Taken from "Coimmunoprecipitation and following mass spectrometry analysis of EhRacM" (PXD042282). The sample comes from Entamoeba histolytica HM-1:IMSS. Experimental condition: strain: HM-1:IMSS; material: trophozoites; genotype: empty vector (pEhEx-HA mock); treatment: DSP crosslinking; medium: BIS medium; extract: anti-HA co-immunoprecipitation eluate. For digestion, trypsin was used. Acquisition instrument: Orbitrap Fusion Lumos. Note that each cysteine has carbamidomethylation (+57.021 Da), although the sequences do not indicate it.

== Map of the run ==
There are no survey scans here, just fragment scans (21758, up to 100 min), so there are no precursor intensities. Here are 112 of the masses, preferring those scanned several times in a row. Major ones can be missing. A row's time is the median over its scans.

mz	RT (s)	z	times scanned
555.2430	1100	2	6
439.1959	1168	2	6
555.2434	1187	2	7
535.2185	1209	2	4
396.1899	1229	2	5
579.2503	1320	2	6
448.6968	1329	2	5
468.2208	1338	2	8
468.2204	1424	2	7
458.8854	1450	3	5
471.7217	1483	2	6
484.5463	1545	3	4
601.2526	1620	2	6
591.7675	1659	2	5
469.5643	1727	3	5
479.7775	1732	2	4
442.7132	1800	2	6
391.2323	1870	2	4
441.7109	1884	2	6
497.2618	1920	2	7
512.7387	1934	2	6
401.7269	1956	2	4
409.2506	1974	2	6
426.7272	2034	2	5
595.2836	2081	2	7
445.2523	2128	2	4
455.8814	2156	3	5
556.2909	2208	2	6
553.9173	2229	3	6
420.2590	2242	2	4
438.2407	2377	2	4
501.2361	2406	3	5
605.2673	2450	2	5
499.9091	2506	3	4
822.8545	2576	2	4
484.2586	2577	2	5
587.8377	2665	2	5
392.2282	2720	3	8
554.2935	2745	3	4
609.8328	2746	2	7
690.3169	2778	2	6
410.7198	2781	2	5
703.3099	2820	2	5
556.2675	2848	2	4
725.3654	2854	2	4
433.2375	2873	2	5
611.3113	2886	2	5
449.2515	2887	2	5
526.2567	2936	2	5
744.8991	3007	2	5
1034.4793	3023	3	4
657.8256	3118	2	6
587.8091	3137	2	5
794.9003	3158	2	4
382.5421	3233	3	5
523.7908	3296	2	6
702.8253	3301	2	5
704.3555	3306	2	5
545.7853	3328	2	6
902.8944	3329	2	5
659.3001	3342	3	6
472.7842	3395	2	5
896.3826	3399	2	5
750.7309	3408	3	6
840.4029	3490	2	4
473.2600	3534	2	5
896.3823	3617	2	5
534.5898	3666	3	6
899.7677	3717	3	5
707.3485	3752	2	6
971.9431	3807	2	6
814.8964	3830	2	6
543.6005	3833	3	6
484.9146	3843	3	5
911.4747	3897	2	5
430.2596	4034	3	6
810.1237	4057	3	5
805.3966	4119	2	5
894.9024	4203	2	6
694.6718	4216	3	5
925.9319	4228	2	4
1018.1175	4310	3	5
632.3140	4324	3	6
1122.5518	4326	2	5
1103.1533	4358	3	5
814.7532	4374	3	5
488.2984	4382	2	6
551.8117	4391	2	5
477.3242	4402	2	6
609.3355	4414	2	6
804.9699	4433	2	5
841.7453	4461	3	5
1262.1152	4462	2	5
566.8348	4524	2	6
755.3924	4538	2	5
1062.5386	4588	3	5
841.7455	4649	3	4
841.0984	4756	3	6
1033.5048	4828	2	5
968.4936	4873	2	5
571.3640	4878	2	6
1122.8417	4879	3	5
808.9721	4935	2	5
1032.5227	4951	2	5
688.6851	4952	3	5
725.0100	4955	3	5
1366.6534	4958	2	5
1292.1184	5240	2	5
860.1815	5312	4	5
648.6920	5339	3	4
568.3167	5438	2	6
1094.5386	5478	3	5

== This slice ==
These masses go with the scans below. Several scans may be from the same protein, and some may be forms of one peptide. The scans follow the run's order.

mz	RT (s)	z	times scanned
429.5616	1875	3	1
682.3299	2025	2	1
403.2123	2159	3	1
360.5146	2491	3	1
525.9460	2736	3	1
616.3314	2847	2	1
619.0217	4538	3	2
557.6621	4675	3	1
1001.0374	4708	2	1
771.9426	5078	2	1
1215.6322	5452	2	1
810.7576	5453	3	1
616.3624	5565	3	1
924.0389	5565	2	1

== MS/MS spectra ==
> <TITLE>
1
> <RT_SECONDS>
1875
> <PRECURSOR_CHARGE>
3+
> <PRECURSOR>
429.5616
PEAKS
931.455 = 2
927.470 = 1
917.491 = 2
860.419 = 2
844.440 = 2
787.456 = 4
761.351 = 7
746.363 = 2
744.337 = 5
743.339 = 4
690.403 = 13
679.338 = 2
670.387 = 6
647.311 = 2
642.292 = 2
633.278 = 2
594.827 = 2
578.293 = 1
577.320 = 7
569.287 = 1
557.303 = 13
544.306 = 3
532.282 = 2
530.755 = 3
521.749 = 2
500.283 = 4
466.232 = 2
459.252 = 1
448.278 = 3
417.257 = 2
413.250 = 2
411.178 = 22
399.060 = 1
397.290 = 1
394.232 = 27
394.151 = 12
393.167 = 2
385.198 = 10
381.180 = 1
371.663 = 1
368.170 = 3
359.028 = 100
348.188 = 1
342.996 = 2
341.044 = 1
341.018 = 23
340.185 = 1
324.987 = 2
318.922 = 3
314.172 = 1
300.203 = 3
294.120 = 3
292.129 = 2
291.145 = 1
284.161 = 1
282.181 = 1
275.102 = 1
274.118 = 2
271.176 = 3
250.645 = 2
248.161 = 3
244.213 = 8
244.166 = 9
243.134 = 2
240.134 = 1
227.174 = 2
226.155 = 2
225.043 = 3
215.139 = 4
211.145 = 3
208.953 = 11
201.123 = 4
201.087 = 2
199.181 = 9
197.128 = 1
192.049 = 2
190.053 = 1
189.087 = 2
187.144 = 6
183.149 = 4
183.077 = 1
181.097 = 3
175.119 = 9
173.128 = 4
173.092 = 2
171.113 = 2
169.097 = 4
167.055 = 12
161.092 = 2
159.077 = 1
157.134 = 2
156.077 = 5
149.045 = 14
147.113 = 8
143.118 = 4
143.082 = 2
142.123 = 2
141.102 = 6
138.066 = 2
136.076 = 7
Annotated peaks:
ion	m/z
y1 +K	147.113
y3 +NR	417.257
y4 +D	532.282
y5 +D	647.311
y6 +N	761.351
y6(2+)	381.180
y7 +V	860.419
y8 +A	931.455
y8(2+)	466.232
y9(2+) +E	530.755
b2 +LL	227.174
y6-H2O	743.339
y9-H2O(2+)	521.749
y10-H2O(2+)	578.293
a2	199.181
Likeliest peptide: LLEAVNDDNRK
Assignment confidence: 90%

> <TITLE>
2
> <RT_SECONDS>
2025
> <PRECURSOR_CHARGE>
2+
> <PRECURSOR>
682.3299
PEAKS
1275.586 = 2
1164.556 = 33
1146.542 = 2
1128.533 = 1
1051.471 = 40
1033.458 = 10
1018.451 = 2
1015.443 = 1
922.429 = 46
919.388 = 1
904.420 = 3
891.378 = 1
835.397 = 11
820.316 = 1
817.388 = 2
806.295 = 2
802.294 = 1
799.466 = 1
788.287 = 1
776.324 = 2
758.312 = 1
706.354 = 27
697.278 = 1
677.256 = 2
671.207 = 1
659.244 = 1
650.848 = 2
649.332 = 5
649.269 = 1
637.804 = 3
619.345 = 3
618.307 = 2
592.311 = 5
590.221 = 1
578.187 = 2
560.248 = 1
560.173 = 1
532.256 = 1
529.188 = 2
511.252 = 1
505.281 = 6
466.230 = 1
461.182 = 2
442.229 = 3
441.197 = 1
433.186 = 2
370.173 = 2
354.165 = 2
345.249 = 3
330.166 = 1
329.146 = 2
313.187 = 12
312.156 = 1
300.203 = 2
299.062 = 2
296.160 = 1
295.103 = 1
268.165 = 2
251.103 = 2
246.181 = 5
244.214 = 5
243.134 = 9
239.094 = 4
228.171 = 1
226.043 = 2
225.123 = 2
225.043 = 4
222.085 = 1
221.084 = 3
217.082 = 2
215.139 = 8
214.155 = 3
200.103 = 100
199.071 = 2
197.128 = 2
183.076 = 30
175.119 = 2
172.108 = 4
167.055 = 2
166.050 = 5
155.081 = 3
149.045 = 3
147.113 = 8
Annotated peaks:
ion	m/z
y1 +K	147.113
y2 +V	246.181
y3 +V	345.249
y4 +C	505.281
y5 +S	592.311
y6 +G	649.332
y7 +G	706.354
y8 +E	835.397
y9 +S	922.429
y10 +E	1051.471
y11 +I	1164.556
b2 +AQ	200.103
b3 +I	313.187
b4 +E	442.229
y2-H2O	228.171
y8-H2O	817.388
y9-H2O	904.420
y10-H2O	1033.458
y11-H2O	1146.542
y12-NH3	1275.586
y12-H2O(2+)	637.804
b2-NH3	183.076
b3-NH3	296.160
b5-H2O	511.252
a2	172.108
internal ES-H2O	199.071
internal IE-CO	215.139
internal ES	217.082
internal IE-H2O	225.123
internal IE	243.134
internal IES-H2O	312.156
internal IES	330.166
Likeliest peptide: AQIESEGGSCVVK
Assignment confidence: 99%

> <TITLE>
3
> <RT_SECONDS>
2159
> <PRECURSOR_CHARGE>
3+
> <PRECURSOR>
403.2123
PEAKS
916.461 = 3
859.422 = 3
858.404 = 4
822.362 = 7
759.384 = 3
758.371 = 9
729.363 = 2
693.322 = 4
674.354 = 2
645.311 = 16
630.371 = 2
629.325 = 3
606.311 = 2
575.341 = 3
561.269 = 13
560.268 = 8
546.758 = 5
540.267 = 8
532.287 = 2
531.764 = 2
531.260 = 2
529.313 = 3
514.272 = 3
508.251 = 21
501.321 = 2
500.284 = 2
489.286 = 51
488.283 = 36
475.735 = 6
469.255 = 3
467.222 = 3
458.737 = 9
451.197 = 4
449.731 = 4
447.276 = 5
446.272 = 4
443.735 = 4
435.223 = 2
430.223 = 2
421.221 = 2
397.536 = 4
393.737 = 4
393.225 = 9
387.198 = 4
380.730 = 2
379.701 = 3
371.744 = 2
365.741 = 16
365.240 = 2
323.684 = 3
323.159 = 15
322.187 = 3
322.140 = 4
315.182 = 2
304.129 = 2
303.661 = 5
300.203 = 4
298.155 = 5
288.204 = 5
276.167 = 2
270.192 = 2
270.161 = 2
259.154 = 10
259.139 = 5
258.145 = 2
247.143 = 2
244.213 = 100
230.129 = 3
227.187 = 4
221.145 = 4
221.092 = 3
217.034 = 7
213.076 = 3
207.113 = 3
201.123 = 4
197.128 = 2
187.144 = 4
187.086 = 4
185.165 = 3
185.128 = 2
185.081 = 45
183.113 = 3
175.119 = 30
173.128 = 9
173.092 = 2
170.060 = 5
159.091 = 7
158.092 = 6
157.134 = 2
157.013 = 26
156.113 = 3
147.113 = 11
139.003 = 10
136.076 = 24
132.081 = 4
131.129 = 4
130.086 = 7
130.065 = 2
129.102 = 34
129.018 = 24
Annotated peaks:
ion	m/z
y1 +R	175.119
y2 +F	322.187
y3 +A	393.225
y4 +D	508.251
y5 +H	645.311
y5(2+)	323.159
y6(2+) +L	379.701
y7(2+) +T	430.223
y8 +G	916.461
y8(2+)	458.737
y9(2+) +Y	540.267
y1-NH3	158.092
y7-H2O(2+)	421.221
y8-H2O(2+)	449.731
y9-H2O(2+)	531.260
parent-NH3(3+)	397.536
internal YGT-H2O	304.129
internal YGT	322.140
internal YGTL	435.223
internal TLHD	467.222
imm. Y	136.076
y9-H2O(2+) iso1	531.764
Likeliest peptide: KYGTLHDAFR
Assignment confidence: 99%

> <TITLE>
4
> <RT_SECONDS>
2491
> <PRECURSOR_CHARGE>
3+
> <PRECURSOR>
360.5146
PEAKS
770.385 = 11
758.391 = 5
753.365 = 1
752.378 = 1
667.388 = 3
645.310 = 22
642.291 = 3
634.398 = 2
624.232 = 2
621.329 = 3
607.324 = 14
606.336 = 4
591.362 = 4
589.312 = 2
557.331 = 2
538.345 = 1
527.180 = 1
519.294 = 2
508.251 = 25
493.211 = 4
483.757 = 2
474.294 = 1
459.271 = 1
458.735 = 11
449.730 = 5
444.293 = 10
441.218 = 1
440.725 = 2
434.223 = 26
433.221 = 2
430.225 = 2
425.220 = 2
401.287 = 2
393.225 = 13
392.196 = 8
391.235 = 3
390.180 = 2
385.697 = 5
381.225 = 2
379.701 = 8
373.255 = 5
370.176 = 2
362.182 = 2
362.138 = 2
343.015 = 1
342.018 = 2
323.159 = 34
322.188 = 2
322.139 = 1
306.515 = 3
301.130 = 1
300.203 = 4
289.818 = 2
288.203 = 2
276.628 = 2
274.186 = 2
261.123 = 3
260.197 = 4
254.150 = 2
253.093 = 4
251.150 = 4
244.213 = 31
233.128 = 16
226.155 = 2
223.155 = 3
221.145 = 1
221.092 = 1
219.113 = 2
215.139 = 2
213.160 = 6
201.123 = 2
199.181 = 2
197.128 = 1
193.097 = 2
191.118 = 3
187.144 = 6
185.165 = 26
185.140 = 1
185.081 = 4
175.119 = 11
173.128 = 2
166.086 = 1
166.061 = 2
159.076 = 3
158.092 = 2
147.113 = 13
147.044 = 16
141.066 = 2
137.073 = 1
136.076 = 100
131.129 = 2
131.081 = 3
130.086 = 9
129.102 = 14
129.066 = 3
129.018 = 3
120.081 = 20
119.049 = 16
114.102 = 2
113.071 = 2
Against scan 3, this peptide measures about 128.09 Da lighter. Shared peaks include scan 3's y2, y3, y4, y5, y5(2+), y6(2+), y7(2+) and y8(2+).
Annotated peaks:
ion	m/z
y1 +R	175.119
y2 +F	322.188
y3 +A	393.225
y4 +D	508.251
y5 +H	645.310
y5(2+)	323.159
y6 +L	758.391
y6(2+)	379.701
y7(2+) +T	430.225
y8(2+) +G	458.735
b2 +YG	221.092
b3 +T	322.139
y1-NH3	158.092
y8-H2O(2+)	449.730
a2	193.097
internal GT-CO	131.081
internal GT-H2O	141.066
internal GT	159.076
internal TL-CO	187.144
internal AF-CO	191.118
internal TL-H2O	197.128
internal TL	215.139
internal AF	219.113
internal LH-CO	223.155
internal LH	251.150
internal HD	253.093
imm. F	120.081
imm. Y	136.076
Likeliest peptide: YGTLHDAFR
Assignment confidence: 99%

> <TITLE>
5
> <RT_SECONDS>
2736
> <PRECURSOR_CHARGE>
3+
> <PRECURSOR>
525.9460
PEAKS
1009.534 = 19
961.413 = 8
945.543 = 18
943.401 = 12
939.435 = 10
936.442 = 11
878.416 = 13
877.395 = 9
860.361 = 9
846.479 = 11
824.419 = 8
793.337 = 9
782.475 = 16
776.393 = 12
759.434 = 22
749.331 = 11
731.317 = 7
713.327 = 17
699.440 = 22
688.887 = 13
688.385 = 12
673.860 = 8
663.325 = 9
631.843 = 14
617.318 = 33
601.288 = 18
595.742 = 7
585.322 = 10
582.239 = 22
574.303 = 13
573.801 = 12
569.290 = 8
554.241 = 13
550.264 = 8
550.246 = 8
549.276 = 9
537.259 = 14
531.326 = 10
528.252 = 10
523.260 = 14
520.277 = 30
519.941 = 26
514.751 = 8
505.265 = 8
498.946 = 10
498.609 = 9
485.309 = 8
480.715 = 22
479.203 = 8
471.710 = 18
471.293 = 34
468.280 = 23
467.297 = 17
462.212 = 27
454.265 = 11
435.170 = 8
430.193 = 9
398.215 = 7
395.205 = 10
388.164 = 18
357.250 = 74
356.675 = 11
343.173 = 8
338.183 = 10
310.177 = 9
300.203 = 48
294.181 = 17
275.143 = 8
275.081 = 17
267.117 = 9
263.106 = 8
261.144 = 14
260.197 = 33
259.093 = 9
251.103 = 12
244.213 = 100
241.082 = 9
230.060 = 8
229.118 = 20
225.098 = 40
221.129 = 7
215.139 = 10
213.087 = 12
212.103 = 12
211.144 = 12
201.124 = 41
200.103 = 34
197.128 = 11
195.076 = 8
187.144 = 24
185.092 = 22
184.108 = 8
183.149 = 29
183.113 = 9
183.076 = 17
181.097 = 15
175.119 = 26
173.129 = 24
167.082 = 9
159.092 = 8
Annotated peaks:
ion	m/z
y2 +LK	260.197
y3 +P	357.250
y4 +Q	485.309
y6 +TI	699.440
y7 +M[Oxidation]	846.479
y8 +Y	1009.534
y8(2+)	505.265
y9(2+) +H	573.801
y10(2+) +S	617.318
y11(2+) +I	673.860
b7	877.395
y4-H2O	467.297
y4-NH3	468.280
y7-CH4SO	782.475
y8-CH4SO	945.543
y10-CH4SO(2+)	585.322
b2-H2O	212.103
b2-NH3	213.087
b5-H2O	549.276
b5-NH3	550.264
b5-H2O(2+)	275.143
b6-NH3	713.327
b6-H2O(2+)	356.675
b7-NH3	860.361
b7-H2O(2+)	430.193
b8-NH3	961.413
b8-H2O(2+)	480.715
b9-H2O(2+)	537.259
b10-H2O(2+)	601.288
parent-H2O(3+)	519.941
parent-NH3(3+)	520.277
internal ISH	338.183
internal SHY	388.164
y9(2+) iso1	574.303
Likeliest peptide: QTISHYM[Oxidation]TIQPLK
Assignment confidence: 99%

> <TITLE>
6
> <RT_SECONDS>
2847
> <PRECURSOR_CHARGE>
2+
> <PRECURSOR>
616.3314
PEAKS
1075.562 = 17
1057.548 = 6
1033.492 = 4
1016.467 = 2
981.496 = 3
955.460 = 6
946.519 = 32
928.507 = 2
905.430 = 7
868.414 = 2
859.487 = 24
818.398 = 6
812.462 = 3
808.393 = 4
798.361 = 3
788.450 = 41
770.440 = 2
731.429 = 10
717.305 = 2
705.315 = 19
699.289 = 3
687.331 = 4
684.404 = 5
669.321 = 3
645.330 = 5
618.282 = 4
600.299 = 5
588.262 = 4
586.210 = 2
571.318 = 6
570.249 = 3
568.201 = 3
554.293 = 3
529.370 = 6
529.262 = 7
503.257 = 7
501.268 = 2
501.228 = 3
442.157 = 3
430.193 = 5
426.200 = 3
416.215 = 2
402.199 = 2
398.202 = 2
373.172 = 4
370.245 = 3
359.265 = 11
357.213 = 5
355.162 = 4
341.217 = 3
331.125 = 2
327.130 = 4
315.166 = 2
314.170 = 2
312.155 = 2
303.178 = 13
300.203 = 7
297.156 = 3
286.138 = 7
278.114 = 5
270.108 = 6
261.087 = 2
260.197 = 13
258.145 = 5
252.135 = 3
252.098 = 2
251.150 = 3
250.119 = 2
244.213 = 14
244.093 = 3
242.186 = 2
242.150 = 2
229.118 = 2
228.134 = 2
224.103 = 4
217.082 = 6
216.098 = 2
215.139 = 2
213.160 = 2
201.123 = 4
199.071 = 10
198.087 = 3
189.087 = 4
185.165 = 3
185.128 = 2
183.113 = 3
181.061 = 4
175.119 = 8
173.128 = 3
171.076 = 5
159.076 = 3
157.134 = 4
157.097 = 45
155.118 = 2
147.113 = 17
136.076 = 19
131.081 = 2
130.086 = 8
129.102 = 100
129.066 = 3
Annotated peaks:
ion	m/z
y1 +K	147.113
y2 +I	260.197
y3 +V	359.265
y5 +GL	529.370
y7 +DS	731.429
y8 +G	788.450
y9 +A	859.487
y10 +S	946.519
y11 +E	1075.562
b2 +GV	157.097
b3 +E	286.138
b4 +S	373.172
b6 +AG	501.228
y1-NH3	130.086
y2-H2O	242.186
y7-H2O(2+)	357.213
y8-H2O	770.440
y10-H2O	928.507
y11-H2O	1057.548
b4-H2O	355.162
b5-H2O	426.200
a2	129.102
a3	258.145
internal AG	129.066
internal SA-CO	131.081
internal SA	159.076
internal LV-CO	185.165
internal ES-CO	189.087
internal SAG-H2O	198.087
internal ES-H2O	199.071
internal VE-CO	201.123
internal LV	213.160
internal SAG	216.098
internal ES	217.082
internal VE	229.118
internal AGD	244.093
internal SAGD	331.125
Likeliest peptide: GVESAGDSGLVIK
Assignment confidence: 99%

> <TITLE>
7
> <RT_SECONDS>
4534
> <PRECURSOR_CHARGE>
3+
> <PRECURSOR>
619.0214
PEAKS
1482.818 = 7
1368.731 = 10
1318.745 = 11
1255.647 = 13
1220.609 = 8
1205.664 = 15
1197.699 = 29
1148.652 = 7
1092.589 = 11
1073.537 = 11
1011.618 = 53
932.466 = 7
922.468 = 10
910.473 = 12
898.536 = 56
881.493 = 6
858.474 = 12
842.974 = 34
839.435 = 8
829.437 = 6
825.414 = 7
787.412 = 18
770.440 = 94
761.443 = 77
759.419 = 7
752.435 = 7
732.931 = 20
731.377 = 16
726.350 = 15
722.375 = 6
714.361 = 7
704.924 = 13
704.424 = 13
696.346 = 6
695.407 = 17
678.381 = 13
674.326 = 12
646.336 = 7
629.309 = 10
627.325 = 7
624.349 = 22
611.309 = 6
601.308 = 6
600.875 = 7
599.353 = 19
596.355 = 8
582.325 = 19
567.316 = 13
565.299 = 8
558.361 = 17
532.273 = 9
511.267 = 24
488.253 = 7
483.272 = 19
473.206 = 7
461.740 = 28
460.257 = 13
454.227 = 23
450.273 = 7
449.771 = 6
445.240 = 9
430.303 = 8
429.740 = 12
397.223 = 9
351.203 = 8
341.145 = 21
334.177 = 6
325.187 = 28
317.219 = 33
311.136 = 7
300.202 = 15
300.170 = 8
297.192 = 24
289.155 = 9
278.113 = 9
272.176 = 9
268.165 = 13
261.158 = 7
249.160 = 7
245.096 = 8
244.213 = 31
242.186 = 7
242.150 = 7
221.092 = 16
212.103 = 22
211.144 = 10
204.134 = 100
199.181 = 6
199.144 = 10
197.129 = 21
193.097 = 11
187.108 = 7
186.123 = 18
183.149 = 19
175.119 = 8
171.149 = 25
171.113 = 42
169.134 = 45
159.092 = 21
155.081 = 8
Annotated peaks:
ion	m/z
y2 +GK	204.134
y3 +I	317.219
y4 +I	430.303
y5 +Q	558.361
y7 +PD	770.440
y8 +K	898.536
y8(2+)	449.771
y9 +L	1011.618
y10 +W	1197.699
y10(2+)	599.353
y12(2+) +PL	704.424
y13(2+) +G	732.931
y14(2+) +G	761.443
y15(2+) +Y	842.974
b2 +GL	171.113
b3 +Y	334.177
y2-H2O	186.123
y2-NH3	187.108
y7-H2O	752.435
internal GP	155.081
internal PL-CO	183.149
internal YG-CO	193.097
internal PL	211.144
internal GGP	212.103
internal YG	221.092
internal QI	242.150
internal LK	242.186
internal GPL	268.165
internal LW-CO	272.176
internal YGG	278.113
internal LW	300.170
internal GGPL	325.187
internal PDQ	341.145
internal PLW	397.223
internal PDQI	454.227
internal PDQII	567.316
imm. W	159.092
y12(2+) iso1	704.924
Likeliest peptide: GLYGGPLWLKPDQIIGK
Assignment confidence: 99%
Likely also present: VVPVAGLFYAIGHSPNSK/3 at m/z 619.34, with b2 199.144, y4 445.240, y5 532.273, y7 726.350, y8 839.435, y9 910.473, y10 1073.537, y11 1220.609

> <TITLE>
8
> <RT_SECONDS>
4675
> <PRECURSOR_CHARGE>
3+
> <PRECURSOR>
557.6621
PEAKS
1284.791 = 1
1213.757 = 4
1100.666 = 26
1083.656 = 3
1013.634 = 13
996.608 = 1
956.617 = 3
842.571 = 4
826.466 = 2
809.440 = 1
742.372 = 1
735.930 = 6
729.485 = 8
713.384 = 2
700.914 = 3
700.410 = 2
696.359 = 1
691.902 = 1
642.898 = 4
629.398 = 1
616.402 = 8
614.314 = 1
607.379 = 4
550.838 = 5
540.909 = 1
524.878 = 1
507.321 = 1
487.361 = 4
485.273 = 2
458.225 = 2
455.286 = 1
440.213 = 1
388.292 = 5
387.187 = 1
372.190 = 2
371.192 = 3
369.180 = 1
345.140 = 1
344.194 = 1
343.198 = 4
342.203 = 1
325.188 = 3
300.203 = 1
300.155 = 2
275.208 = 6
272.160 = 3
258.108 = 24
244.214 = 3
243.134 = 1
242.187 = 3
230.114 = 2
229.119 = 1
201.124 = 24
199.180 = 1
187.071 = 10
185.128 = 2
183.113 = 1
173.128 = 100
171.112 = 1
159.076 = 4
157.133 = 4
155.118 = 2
Annotated peaks:
ion	m/z
y2 +KK	275.208
y3 +L	388.292
y4 +V	487.361
y5 +E	616.402
y6 +L	729.485
y7 +L	842.571
y8 +N	956.617
y9 +G	1013.634
y9(2+)	507.321
y10 +S	1100.666
y10(2+)	550.838
y11 +L	1213.757
y11(2+)	607.379
y12 +A	1284.791
y12(2+)	642.898
y13(2+) +D	700.410
y14(2+) +A	735.930
b2 +TV	201.124
b3 +A	272.160
b4 +D	387.187
b5 +A	458.225
y9-NH3	996.608
y13-NH3(2+)	691.902
b2-H2O	183.113
b4-H2O	369.180
b5-H2O	440.213
a2	173.128
internal AL-CO	157.133
internal AD-CO	159.076
internal VA	171.112
internal AL	185.128
internal AD	187.071
internal EV	229.119
internal LK	242.187
internal LE	243.134
internal ADA	258.108
internal DAL	300.155
internal LEV	342.203
internal ADAL	371.192
internal LSGN	372.190
internal LLEV	455.286
y13(2+) iso1	700.914
Likeliest peptide: TVADALSGNLLEVLKK
Assignment confidence: 99%

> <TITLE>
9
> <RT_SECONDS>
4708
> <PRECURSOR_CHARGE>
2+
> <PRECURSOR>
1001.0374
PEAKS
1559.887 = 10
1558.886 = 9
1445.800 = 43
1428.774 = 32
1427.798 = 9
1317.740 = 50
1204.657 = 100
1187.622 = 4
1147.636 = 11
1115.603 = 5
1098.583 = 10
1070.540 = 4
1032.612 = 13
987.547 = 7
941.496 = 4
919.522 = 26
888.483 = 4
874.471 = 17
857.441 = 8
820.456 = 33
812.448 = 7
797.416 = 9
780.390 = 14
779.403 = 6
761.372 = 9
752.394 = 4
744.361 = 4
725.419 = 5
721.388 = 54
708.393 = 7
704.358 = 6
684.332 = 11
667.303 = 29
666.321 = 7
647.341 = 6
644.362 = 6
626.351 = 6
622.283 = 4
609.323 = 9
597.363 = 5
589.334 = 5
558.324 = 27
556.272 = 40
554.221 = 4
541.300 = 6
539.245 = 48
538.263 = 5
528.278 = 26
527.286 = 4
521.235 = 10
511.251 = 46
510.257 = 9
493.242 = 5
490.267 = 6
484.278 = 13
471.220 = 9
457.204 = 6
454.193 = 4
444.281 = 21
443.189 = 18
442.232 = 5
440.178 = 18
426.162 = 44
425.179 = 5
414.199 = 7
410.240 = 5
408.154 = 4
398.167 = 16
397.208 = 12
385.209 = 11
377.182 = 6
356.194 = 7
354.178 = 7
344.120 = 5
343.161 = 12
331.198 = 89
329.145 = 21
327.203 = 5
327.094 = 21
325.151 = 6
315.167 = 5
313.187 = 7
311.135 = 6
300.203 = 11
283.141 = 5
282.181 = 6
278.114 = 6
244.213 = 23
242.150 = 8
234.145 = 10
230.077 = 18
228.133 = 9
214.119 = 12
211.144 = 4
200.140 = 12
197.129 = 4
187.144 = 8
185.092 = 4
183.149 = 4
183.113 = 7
Annotated peaks:
ion	m/z
y2 +SK	234.145
y3 +P	331.198
y4 +L	444.281
y5 +N	558.324
y6 +Y	721.388
y7 +V	820.456
y8 +V	919.522
y9 +I	1032.612
y10 +D	1147.636
y11 +G	1204.657
y12 +I	1317.740
y13 +Q	1445.800
y14 +I	1558.886
b3 +GGV	214.119
b4 +D	329.145
b5 +N	443.189
b6 +I	556.272
b7 +Q	684.332
b8 +I	797.416
y3-H2O	313.187
y5-NH3	541.300
y6-NH3	704.358
y11-NH3	1187.622
y13-H2O	1427.798
y13-NH3	1428.774
b4-H2O	311.135
b5-H2O	425.179
b5-NH3	426.162
b6-H2O	538.263
b6-NH3	539.245
b7-H2O	666.321
b7-NH3	667.303
b8-H2O	779.403
b8-NH3	780.390
a6	528.278
internal LP-CO	183.149
internal PS	185.092
internal NI-CO	200.140
internal LP	211.144
internal NI	228.133
internal DN	230.077
internal IQ	242.150
internal YN	278.114
internal DNI	343.161
internal NIQ	356.194
internal VYN	377.182
internal GDIV	385.209
internal QIGD	414.199
internal VDNI	442.232
internal DNIQ	471.220
internal VYNL	490.267
y14 iso1	1559.887
Likeliest peptide: GGVDNIQIGDIVVYNLPSK
Assignment confidence: 99%
Likely also present: TLPVSIAGDKLDEFM[Oxidation]DALEEPAPSEAIK/3 at m/z 1001.50, with y6 644.362, y8 812.448, y9 941.496, y10 1070.540

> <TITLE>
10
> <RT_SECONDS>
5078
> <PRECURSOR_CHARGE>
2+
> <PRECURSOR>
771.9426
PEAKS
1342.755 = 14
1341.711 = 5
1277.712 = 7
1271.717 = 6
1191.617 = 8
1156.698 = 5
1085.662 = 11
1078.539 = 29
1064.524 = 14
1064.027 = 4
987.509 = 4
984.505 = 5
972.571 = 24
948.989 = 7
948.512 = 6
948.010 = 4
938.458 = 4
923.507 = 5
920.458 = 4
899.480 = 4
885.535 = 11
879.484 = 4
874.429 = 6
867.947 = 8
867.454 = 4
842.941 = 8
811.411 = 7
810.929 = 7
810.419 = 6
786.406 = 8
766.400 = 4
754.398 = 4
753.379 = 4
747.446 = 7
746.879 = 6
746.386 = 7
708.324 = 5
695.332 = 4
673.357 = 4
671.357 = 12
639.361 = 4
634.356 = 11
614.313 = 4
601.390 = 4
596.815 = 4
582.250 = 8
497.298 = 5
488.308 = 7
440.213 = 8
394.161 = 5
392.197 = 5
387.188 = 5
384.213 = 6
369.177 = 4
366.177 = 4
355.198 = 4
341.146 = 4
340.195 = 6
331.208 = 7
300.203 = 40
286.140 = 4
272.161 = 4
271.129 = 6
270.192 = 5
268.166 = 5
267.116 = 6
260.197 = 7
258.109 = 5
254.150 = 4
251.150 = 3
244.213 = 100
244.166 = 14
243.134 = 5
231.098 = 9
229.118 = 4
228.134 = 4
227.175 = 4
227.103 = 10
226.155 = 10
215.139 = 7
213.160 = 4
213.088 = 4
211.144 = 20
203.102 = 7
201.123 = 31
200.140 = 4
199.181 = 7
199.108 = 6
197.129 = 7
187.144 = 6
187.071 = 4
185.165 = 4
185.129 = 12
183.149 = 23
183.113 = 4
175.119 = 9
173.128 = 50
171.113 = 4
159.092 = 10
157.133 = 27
Compared with scan 8, the neutral mass is about 128.09 Da lighter. Shared peaks include scan 8's b2, b3 and b4. Shifted by that mass: scan 8's y3 to 260.197 (y2 here), y5 to 488.308 (y4 here), y6 to 601.390 (y5 here), y9 to 885.535 (y8 here), y10 to 972.571 (y9 here).
Annotated peaks:
ion	m/z
y2 +LK	260.197
y4 +EV	488.308
y5 +L	601.390
y8 +GNL	885.535
y9 +S	972.571
y10 +L	1085.662
y11 +A	1156.698
y12 +D	1271.717
y13 +A	1342.755
b2 +TV	201.123
b3 +A	272.161
b4 +D	387.188
b2-H2O	183.113
b3-H2O	254.150
b4-H2O	369.177
b5-H2O	440.213
a2	173.128
a3	244.166
internal ADA	258.109
internal VAD	286.140
Likeliest peptide: TVADALSGNLLEVLK
Assignment confidence: 99%

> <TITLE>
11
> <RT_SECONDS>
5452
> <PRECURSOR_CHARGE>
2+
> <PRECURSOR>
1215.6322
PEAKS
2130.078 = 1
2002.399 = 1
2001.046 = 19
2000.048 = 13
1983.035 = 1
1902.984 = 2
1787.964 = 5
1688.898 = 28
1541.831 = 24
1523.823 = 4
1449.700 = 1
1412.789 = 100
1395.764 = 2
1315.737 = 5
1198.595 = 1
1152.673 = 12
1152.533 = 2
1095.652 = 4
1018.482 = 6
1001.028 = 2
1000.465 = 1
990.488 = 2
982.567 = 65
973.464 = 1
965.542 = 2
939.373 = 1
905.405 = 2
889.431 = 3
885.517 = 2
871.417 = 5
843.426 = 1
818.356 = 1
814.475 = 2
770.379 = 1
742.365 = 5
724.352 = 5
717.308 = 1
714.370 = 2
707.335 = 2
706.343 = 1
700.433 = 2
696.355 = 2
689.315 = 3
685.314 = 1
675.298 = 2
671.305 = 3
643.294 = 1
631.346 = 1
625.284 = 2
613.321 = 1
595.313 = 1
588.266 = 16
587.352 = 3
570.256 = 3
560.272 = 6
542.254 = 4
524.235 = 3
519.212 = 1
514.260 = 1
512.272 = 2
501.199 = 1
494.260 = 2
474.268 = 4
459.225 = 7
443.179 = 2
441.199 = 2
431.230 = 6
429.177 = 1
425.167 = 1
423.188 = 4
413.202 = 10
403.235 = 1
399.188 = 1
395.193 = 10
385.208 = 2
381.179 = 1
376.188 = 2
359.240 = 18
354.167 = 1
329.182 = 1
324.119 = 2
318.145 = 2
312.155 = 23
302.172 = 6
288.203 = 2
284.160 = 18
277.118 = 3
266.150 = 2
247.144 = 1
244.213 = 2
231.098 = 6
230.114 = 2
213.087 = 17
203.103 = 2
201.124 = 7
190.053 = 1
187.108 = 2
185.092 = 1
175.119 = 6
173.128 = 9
Annotated peaks:
ion	m/z
y1 +R	175.119
y2 +L	288.203
y3 +A	359.240
y4 +D	474.268
y5 +L	587.352
y6 +I	700.433
y7 +N	814.475
y8 +A	885.517
y9 +P	982.567
y10 +I	1095.652
y11 +G	1152.673
y12 +Y	1315.737
y13 +P	1412.789
y14 +E	1541.831
y15 +F	1688.898
y16 +V	1787.964
y17 +D	1902.984
y18 +P	2000.048
b2 +SL	201.124
b3 +T	302.172
b6 +EPD	643.294
b7 +V	742.365
b8 +F	889.431
b9 +E	1018.482
y9-NH3	965.542
y13-NH3	1395.764
y14-H2O	1523.823
y18-NH3	1983.035
b3-H2O	284.160
b4-H2O	413.202
b6-H2O	625.284
b7-H2O	724.352
b8-H2O	871.417
b9-H2O	1000.465
a2	173.128
a7	714.370
internal PD-CO	185.092
internal TE-CO	203.103
internal PD	213.087
internal TE	231.098
internal VF	247.144
internal FE	277.118
internal PDV	312.155
internal PYG	318.145
internal VFE	376.188
internal PYGI	431.230
internal EPDV	441.199
internal TEPD	443.179
internal PDVF	459.225
internal PDVFE	588.266
y18 iso1	2001.046
Likeliest peptide: SLTEPDVFEPYGIPANILDALR
Assignment confidence: 99%

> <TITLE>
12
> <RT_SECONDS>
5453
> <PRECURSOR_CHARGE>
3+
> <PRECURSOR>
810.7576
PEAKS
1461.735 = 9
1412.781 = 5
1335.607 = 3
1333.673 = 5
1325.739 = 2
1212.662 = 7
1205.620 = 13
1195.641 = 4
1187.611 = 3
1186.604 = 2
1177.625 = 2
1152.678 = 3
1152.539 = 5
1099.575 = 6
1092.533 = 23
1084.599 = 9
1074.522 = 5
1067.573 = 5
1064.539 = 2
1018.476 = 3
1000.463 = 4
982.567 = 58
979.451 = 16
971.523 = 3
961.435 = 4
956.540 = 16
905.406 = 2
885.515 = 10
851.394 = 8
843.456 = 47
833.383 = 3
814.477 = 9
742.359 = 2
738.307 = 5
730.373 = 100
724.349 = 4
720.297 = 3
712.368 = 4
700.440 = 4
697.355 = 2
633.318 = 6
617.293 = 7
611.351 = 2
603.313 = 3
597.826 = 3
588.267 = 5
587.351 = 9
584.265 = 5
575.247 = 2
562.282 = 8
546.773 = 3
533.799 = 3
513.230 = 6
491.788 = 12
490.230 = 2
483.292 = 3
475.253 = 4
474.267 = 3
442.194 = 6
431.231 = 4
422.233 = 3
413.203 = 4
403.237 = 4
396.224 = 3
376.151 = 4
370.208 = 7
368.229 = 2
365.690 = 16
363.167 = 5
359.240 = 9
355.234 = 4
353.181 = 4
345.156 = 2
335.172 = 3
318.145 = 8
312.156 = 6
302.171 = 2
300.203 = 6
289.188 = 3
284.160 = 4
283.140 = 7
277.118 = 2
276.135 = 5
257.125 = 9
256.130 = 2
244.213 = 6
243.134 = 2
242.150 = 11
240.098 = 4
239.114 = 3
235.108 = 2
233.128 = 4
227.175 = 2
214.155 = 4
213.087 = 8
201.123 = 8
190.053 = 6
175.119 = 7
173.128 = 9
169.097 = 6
Same neutral mass as scan 11, at another charge and at about the same time. Shared peaks include scan 11's y4, y5, y6, y7, y8, y9, y11 and y13.
Annotated peaks:
ion	m/z
y1 +R	175.119
y3 +AL	359.240
y4 +D	474.267
y5 +L	587.351
y6 +I	700.440
y7 +N	814.477
y8 +A	885.515
y9 +P	982.567
y9(2+)	491.788
y11 +GI	1152.678
y13 +PY	1412.781
b2 +SL	201.123
b3 +T	302.171
b7	742.359
b9 +FE	1018.476
b12 +PYG	1335.607
b3-H2O	284.160
b4-H2O	413.203
b7-H2O	724.349
b9-H2O	1000.463
a2	173.128
internal PAN	283.140
internal PDV	312.156
internal PYG	318.145
internal IPAN	396.224
internal PYGI	431.231
internal PDVFE	588.267
Likeliest peptide: SLTEPDVFEPYGIPANILDALR
Assignment confidence: 99%

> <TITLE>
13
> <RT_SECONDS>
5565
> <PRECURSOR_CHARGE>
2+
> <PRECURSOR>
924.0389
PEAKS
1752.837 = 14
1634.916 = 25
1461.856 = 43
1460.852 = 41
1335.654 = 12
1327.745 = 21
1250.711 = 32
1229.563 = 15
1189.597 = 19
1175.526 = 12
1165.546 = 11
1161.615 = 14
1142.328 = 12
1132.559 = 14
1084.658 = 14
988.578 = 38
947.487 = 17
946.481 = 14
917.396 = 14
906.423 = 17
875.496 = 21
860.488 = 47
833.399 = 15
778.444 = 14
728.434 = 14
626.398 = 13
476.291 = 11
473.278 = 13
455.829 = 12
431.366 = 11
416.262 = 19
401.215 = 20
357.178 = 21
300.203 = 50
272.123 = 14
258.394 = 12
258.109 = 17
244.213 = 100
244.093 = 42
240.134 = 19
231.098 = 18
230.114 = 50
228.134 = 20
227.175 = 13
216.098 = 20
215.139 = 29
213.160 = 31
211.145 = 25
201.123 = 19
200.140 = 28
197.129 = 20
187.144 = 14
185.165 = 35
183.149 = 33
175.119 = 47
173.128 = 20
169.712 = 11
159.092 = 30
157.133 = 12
Annotated peaks:
ion	m/z
y1 +R	175.119
y3 +PE	401.215
y6 +LTL	728.434
y7 +F	875.496
y8 +L	988.578
y10 +YV	1250.711
y12 +PL	1460.852
y14 +SS	1634.916
b2 +LV	213.160
a2	185.165
internal SSP	272.123
internal PLYV	473.278
y12 iso1	1461.856
Likeliest peptide: LVSSPLYVLFLTLPER
Assignment confidence: 99%

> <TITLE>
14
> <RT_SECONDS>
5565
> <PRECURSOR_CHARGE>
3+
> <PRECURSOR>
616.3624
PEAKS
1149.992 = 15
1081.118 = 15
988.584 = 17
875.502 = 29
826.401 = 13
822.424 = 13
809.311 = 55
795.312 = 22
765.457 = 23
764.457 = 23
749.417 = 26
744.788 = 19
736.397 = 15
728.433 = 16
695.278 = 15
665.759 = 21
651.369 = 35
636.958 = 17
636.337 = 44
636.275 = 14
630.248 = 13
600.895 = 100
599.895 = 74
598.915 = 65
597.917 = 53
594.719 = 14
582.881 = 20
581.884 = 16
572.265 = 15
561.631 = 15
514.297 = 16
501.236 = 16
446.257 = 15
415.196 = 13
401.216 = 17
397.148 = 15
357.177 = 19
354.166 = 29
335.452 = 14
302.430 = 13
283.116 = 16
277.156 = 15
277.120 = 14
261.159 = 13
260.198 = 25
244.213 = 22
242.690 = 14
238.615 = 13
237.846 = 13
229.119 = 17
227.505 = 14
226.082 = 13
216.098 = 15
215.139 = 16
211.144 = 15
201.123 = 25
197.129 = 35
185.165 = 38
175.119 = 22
The same neutral mass as scan 13, in a different charge state and at about the same time. Recurring here: that scan's y1, y3, y6, y7 and y8.
Annotated peaks:
ion	m/z
y1 +R	175.119
y3 +PE	401.216
y4 +L	514.297
y6 +LT	728.433
y7 +F	875.502
y8 +L	988.584
a2	185.165
Likeliest peptide: LVSSPLYVLFLTLPER
Assignment confidence: 90%

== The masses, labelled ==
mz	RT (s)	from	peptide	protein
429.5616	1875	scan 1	LLEAVNDDNRK	Uncharacterized protein (C4M7B1)
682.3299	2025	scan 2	AQIESEGGSCVVK	Eukaryotic translation initiation factor 2 alpha subunit, putative (C4M0A4)
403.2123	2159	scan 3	KYGTLHDAFR	Eukaryotic translation initiation factor 2 alpha subunit, putative (C4M0A4)
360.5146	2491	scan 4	YGTLHDAFR	Eukaryotic translation initiation factor 2 alpha subunit, putative (C4M0A4)
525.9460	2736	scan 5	QTISHYM[Oxidation]TIQPLK	Eukaryotic translation initiation factor 2 alpha subunit, putative (C4M0A4)
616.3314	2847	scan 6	GVESAGDSGLVIK	Eukaryotic translation initiation factor 2 alpha subunit, putative (C4M0A4)
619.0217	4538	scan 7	GLYGGPLWLKPDQIIGK	Signal peptidase complex catalytic subunit SEC11 (C4LVB9)
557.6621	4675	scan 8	TVADALSGNLLEVLKK	Uncharacterized protein (C4M7B1)
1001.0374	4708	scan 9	GGVDNIQIGDIVVYNLPSK	Signal peptidase complex catalytic subunit SEC11 (C4LVB9)
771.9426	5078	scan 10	TVADALSGNLLEVLK	Uncharacterized protein (C4M7B1)
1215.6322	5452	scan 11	SLTEPDVFEPYGIPANILDALR	Eukaryotic translation initiation factor 2 alpha subunit, putative (C4M0A4)
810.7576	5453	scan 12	SLTEPDVFEPYGIPANILDALR	Eukaryotic translation initiation factor 2 alpha subunit, putative (C4M0A4)
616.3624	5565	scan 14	LVSSPLYVLFLTLPER	Eukaryotic translation initiation factor 2 alpha subunit, putative (C4M0A4)
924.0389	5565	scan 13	LVSSPLYVLFLTLPER	Eukaryotic translation initiation factor 2 alpha subunit, putative (C4M0A4)

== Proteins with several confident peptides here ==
- Scans 1, 8 and 10: 3 peptides of Uncharacterized protein (EHI_055690, C4M7B1). These scans cover residues 252-262 and 282-297 of its 438 residues.
- Scans 2, 3, 4, 5, 6, 11, 12, 13 and 14: 7 peptides of Eukaryotic translation initiation factor 2 alpha subunit, putative (EHI_005100, C4M0A4). These scans cover residues 143-152, 154-188, 213-241 and 257-269 of its 299 residues.
- Scans 7 and 9: 2 peptides of Signal peptidase complex catalytic subunit SEC11 (EHI_197020, C4LVB9). These scans cover residues 82-100 and 134-150 of its 189 residues.